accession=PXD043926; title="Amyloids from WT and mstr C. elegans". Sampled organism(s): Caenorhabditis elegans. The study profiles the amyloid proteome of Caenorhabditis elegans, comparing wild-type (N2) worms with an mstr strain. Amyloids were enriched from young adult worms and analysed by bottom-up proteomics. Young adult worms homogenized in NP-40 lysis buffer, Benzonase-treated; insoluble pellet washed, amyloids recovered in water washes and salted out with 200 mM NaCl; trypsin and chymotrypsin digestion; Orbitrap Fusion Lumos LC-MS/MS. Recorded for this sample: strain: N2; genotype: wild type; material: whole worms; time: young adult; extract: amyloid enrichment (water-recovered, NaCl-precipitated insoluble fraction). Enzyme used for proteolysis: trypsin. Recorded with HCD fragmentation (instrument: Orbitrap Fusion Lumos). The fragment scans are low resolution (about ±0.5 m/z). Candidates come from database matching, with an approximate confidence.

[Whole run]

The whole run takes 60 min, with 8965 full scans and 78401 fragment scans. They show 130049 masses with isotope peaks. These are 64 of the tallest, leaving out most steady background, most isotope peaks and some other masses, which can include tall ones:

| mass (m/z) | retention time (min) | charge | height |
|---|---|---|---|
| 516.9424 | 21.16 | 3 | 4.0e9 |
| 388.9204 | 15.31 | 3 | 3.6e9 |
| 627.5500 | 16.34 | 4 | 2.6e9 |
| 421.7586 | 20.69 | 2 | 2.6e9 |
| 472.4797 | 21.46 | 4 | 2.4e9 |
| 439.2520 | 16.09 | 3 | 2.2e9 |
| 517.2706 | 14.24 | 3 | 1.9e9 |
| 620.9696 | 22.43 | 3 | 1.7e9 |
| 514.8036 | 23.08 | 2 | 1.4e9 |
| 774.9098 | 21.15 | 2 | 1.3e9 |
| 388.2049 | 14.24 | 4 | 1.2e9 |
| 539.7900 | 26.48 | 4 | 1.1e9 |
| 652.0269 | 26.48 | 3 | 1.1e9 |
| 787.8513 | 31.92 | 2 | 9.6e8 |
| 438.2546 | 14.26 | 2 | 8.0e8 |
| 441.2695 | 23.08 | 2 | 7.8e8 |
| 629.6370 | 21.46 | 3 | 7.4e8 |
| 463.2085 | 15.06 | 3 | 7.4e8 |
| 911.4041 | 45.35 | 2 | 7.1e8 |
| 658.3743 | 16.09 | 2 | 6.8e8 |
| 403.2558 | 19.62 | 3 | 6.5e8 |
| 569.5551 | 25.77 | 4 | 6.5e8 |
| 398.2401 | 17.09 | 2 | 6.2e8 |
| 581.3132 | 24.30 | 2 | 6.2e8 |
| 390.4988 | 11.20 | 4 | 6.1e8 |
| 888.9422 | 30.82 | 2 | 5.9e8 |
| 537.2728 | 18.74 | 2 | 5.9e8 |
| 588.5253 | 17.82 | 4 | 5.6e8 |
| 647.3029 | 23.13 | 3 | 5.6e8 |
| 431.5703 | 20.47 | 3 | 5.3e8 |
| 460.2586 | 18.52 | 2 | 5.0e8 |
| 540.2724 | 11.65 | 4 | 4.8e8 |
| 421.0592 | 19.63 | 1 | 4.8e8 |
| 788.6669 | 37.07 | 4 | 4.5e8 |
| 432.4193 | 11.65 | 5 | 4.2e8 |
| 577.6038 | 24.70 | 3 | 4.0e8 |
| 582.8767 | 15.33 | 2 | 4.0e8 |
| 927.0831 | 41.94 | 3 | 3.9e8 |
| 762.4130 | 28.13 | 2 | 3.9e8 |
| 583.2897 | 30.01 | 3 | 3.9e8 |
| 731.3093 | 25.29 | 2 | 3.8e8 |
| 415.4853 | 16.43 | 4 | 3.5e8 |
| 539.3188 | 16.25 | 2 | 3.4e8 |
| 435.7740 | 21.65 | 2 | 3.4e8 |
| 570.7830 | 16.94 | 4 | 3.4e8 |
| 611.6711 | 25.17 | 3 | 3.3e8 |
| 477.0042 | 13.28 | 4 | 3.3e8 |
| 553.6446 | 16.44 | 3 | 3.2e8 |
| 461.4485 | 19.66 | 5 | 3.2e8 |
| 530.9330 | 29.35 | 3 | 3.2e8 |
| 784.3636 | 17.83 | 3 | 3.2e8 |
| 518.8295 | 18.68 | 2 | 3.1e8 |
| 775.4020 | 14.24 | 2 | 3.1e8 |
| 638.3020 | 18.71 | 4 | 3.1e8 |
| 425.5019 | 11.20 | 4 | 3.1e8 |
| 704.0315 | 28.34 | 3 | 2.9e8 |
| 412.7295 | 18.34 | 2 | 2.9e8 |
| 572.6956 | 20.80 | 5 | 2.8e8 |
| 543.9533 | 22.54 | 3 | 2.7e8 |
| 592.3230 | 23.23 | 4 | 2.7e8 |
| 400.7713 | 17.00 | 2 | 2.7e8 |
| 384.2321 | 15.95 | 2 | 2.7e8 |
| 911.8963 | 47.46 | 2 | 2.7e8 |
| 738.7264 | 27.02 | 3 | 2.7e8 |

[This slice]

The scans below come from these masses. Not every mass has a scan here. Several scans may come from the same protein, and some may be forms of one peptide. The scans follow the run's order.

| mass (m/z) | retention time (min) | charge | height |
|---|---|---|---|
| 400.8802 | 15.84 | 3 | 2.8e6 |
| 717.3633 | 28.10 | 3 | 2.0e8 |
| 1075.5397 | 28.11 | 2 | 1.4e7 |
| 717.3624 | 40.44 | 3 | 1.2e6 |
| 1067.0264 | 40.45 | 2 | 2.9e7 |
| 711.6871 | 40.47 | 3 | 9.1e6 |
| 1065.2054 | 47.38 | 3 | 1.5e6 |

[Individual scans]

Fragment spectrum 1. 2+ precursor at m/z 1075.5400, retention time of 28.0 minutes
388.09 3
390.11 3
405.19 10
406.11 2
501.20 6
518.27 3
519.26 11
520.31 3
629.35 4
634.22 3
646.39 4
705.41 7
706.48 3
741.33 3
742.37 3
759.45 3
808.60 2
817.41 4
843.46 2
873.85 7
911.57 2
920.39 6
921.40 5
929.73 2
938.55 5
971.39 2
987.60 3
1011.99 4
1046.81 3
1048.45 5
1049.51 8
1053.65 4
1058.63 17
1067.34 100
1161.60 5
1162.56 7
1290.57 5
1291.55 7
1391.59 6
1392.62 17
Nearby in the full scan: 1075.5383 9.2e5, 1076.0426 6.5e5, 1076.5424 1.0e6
Ion assignments: 390.11 = y3 +QSR; 519.26 = y4 +E; 634.22 = y5 +D; 705.41 = y6 +A; 920.39 = y8 +SK; 1048.45 = y9 +Q; 1161.60 = y10 +L; 1290.57 = y11 +E; 1391.59 = y12 +T; 405.19 = b3 +QFE; 518.27 = b4 +L; 646.39 = b5 +Q; 759.45 = b6 +L; 388.09 = b3-NH3; 629.35 = b5-NH3; 741.33 = b6-H2O; 742.37 = b6-NH3; 843.46 = b7-NH3; 971.39 = b8-H2O; 406.11 = b3 M+1; 520.31 = y4 M+1; 706.48 = y6 M+1
Matches:
#1 QFELQLTELQSKADEQSR, 0.99

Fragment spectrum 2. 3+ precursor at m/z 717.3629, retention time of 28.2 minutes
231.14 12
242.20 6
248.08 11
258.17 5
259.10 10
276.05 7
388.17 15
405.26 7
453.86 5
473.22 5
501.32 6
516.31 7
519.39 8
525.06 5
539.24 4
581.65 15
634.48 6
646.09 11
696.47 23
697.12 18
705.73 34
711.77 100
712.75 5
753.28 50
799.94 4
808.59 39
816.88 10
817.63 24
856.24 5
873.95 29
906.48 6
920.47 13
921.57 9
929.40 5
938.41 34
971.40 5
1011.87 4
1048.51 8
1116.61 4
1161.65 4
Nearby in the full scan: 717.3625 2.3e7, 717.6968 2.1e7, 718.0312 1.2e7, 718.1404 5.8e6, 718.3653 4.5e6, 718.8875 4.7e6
The same neutral mass as scan 1, in a different charge state and at about the same time. Recurring here: scan 1's b3, y4, y5, y6, y8, y9 and y10.
Ion assignments: 519.39 = y4; 634.48 = y5 +D; 705.73 = y6 +A; 920.47 = y8 +SK; 1048.51 = y9 +Q; 525.06 = y9^2; 1161.65 = y10 +L; 581.65 = y10^2; 646.09 = y11^2 +E; 696.47 = y12^2 +T; 753.28 = y13^2 +L; 873.95 = y15^2 +LQ; 938.41 = y16^2 +E; 1011.87 = y17^2 +F; 276.05 = b2 +QF; 405.26 = b3 +E; 258.17 = b2-H2O; 259.10 = b2-NH3; 971.40 = b8-H2O; 248.08 = a2; 388.17 = b3-NH3 or y10^3; 816.88 = y14^2 or b14^2; 711.77 = parent-H2O^3; 921.57 = y8 M+1
Matches:
#1 QFELQLTELQSKADEQSR, 0.99

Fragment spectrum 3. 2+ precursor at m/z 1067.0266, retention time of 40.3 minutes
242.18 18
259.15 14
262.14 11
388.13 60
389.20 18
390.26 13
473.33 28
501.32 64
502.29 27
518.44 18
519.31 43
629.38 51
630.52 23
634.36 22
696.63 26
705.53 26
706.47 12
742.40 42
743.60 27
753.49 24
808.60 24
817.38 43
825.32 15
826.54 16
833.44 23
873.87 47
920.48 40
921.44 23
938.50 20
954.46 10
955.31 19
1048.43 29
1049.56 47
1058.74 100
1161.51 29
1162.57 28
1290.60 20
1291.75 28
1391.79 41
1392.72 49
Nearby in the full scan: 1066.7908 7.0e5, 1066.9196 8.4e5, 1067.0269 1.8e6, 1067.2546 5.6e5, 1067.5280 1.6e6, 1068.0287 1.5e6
Against scan 1, the neutral mass is about 17.03 Da lighter. Shared peaks include scan 1's y4, y5, y6, y8, y9, y10, y11 and y12. Moved by the same mass: that scan's b3 to 388.13, b4 to 501.32, b5 to 629.38, b6 to 742.40.
Ion assignments: 262.14 = y2 +SR; 390.26 = y3 +Q; 519.31 = y4 +E; 634.36 = y5 +D; 705.53 = y6 +A; 833.44 = y7 +K; 920.48 = y8 +S; 1048.43 = y9 +Q; 1161.51 = y10 +L; 1290.60 = y11 +E; 1391.79 = y12 +T; 696.63 = y12^2; 817.38 = y14^2 +QL; 873.87 = y15^2 +L; 259.15 = b2 +(pyro)-QF; 388.13 = b3 +E; 501.32 = b4 +L; 629.38 = b5 +Q; 742.40 = b6 +L; 242.18 = b2-NH3; 825.32 = b7-H2O; 826.54 = b7-NH3; 954.46 = b8-H2O; 473.33 = a4; 389.20 = b3 M+1; 630.52 = b5 M+1; 706.47 = y6 M+1; 921.44 = y8 M+1
Matches:
#1 (pyro)-QFELQLTELQSKADEQSR, 0.99

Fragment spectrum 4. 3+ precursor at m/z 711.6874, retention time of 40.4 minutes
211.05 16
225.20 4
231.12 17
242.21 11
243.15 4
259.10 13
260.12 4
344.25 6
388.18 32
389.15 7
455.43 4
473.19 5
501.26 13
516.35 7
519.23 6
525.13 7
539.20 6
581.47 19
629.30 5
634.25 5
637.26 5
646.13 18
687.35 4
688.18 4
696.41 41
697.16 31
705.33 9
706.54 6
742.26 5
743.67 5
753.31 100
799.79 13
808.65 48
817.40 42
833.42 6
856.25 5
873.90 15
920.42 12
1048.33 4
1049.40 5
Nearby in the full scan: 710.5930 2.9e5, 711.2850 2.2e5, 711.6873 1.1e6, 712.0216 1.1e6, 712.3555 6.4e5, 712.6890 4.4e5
The same neutral mass as scan 3, at another charge and at about the same time. Shared peaks include scan 3's y4, y5, y6, y7, y8, y12^2, y14^2 and y15^2.
Ion assignments: 519.23 = y4; 634.25 = y5 +D; 705.33 = y6 +A; 833.42 = y7 +K; 920.42 = y8 +S; 581.47 = y10^2 +LQ; 646.13 = y11^2 +E; 696.41 = y12^2 +T; 753.31 = y13^2 +L; 817.40 = y14^2 +Q; 873.90 = y15^2 +L; 259.10 = b2 +(pyro)-QF; 388.18 = b3 +E; 501.26 = b4 +L; 629.30 = b5 +Q; 742.26 = b6 +L; 231.12 = a2; 389.15 = b3 M+1
Matches:
#1 (pyro)-QFELQLTELQSKADEQSR, 0.99

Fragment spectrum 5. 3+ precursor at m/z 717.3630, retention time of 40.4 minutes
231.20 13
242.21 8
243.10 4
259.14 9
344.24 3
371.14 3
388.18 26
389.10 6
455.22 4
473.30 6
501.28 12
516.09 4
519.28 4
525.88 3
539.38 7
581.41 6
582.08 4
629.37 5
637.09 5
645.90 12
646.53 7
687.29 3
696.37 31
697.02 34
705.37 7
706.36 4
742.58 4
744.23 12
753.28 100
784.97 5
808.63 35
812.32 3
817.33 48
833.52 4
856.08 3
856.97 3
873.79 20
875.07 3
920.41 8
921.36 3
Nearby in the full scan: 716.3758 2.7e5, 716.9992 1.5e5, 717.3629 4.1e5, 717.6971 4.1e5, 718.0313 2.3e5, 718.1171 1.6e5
Same precursor as scan 2, but 12 min later. The peaks in common include that scan's y4, y6, y8, y10^2, y11^2, y12^2, y13^2 and y15^2.
Ion assignments: 519.28 = y4; 705.37 = y6 +AD; 833.52 = y7 +K; 920.41 = y8 +S; 581.41 = y10^2 +LQ; 645.90 = y11^2 +E; 696.37 = y12^2 +T; 753.28 = y13^2 +L; 817.33 = y14^2 +Q; 873.79 = y15^2 +L; 259.14 = b2-NH3; 629.37 = b5-NH3; 388.18 = b3-NH3 or y10^3; 501.28 = b4-NH3 or y4-H2O; 744.23 = y13-H2O^2 or y13-NH3^2; 706.36 = y6 M+1; 921.36 = y8 M+1
Matches:
#1 QFELQLTELQSKADEQSR, 0.99

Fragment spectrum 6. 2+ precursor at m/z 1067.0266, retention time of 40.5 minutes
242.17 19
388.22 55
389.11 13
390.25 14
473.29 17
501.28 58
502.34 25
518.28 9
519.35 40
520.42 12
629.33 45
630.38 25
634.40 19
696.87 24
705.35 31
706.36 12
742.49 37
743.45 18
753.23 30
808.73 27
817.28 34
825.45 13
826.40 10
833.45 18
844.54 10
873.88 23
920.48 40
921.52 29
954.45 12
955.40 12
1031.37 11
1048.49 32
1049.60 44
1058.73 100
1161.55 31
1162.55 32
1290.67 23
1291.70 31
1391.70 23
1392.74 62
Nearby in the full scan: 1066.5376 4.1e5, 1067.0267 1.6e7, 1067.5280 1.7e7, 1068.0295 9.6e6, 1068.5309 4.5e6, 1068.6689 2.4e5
The same precursor as scan 3 and at about the same time. Shared peaks include that scan's y6, y7, y8, y9, y10, y11, y12 and y14^2.
Ion assignments: 390.25 = y3 +QSR; 519.35 = y4 +E; 634.40 = y5 +D; 705.35 = y6 +A; 833.45 = y7 +K; 920.48 = y8 +S; 1048.49 = y9 +Q; 1161.55 = y10 +L; 1290.67 = y11 +E; 1391.70 = y12 +T; 753.23 = y13^2 +L; 817.28 = y14^2 +Q; 388.22 = b3 +(pyro)-QFE; 501.28 = b4 +L; 629.33 = b5 +Q; 742.49 = b6 +L; 242.17 = b2-NH3; 825.45 = b7-H2O; 954.45 = b8-H2O; 473.29 = a4; 389.11 = b3 M+1; 502.34 = b4 M+1; 520.42 = y4 M+1; 630.38 = b5 M+1; 706.36 = y6 M+1; 743.45 = b6 M+1; 921.52 = y8 M+1
Matches:
#1 (pyro)-QFELQLTELQSKADEQSR, 0.99

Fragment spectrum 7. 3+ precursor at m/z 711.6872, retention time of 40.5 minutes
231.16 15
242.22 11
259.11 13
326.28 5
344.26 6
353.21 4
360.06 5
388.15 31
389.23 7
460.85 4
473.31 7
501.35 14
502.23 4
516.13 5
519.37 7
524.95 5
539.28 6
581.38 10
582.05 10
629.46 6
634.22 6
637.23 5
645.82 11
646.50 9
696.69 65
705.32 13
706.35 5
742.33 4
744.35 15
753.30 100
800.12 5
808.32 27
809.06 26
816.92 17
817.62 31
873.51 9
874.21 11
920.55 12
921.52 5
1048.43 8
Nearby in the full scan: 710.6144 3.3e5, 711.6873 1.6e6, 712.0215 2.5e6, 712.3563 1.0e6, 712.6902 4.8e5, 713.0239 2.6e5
The same precursor as scan 4 and at about the same time. Shared peaks include scan 4's y6, y8, y10^2, y11^2, y12^2, y13^2, y14^2 and y15^2.
Ion assignments: 519.37 = y4; 634.22 = y5 +D; 705.32 = y6 +A; 353.21 = y6^2; 920.55 = y8 +SK; 460.85 = y8^2; 1048.43 = y9 +Q; 524.95 = y9^2; 581.38 = y10^2 +L; 645.82 = y11^2 +E; 696.69 = y12^2 +T; 753.30 = y13^2 +L; 816.92 = y14^2 +Q; 873.51 = y15^2 +L; 259.11 = b2 +(pyro)-QF; 388.15 = b3 +E; 501.35 = b4 +L; 629.46 = b5 +Q; 742.33 = b6 +L; 231.16 = a2; 360.06 = a3; 473.31 = a4; 242.22 = b2-NH3 or b4-H2O^2; 744.35 = y13-NH3^2 or y13-H2O^2; 389.23 = b3 M+1; 706.35 = y6 M+1; 921.52 = y8 M+1
Matches:
#1 (pyro)-QFELQLTELQSKADEQSR, 0.99

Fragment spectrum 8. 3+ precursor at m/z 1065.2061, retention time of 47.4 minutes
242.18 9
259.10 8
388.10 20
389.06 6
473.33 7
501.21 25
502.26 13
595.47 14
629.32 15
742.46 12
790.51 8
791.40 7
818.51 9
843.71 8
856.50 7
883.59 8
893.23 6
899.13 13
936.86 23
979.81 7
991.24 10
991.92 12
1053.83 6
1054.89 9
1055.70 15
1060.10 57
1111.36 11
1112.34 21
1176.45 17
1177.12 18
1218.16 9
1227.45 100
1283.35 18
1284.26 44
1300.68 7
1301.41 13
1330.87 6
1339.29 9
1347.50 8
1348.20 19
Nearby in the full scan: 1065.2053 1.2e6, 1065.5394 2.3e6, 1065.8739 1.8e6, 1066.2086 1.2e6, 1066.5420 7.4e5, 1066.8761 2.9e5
Compared with scan 4, this peptide measures about 1060.56 Da heavier. Shared peaks include scan 4's b2, b3, b4, b5 and b6. Shifted by that mass, divided by the ion's charge: scan 4's y10^2 to 1111.36 (y19^2 here), y11^2 to 1176.45 (y20^2 here), y13^2 to 1283.35 (y22^2 here), y14^2 to 1347.50 (y23^2 here).
Ion assignments: 595.47 = y5; 790.51 = y13^2; 883.59 = y15^2 +AD; 991.24 = y17^2 +SK; 1054.89 = y18^2 +Q; 1111.36 = y19^2 +L; 1176.45 = y20^2 +E; 818.51 = y21^3 +T; 1283.35 = y22^2 +L; 1347.50 = y23^2 +Q; 259.10 = b2 +(pyro)-QF; 388.10 = b3 +E; 501.21 = b4 +L; 629.32 = b5 +Q; 742.46 = b6 +L; 1300.68 = b11; 936.86 = b16^2; 473.33 = a4; 242.18 = y2-H2O or b2-NH3; 389.06 = b3 M+1
Matches:
#1 (pyro)-QFELQLTELQSKADEQSRQLQDFTSLK, 0.99

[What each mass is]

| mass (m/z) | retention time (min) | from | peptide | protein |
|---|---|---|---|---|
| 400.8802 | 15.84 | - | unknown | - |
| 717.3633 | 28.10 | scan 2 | QFELQLTELQSKADEQSR | unc-54 |
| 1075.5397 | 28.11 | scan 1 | QFELQLTELQSKADEQSR | unc-54 |
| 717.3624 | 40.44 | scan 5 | QFELQLTELQSKADEQSR | unc-54 |
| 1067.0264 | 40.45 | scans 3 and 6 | (pyro)-QFELQLTELQSKADEQSR | unc-54 |
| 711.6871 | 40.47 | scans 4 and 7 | (pyro)-QFELQLTELQSKADEQSR | unc-54 |
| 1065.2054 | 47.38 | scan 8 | (pyro)-QFELQLTELQSKADEQSRQLQDFTSLK | unc-54 |

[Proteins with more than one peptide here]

- Scans 1, 2, 3, 4, 5, 6, 7 and 8: 2 peptides of Myosin-4 (unc-54, P02566). These scans cover residues 1260-1286 of its 1963 residues.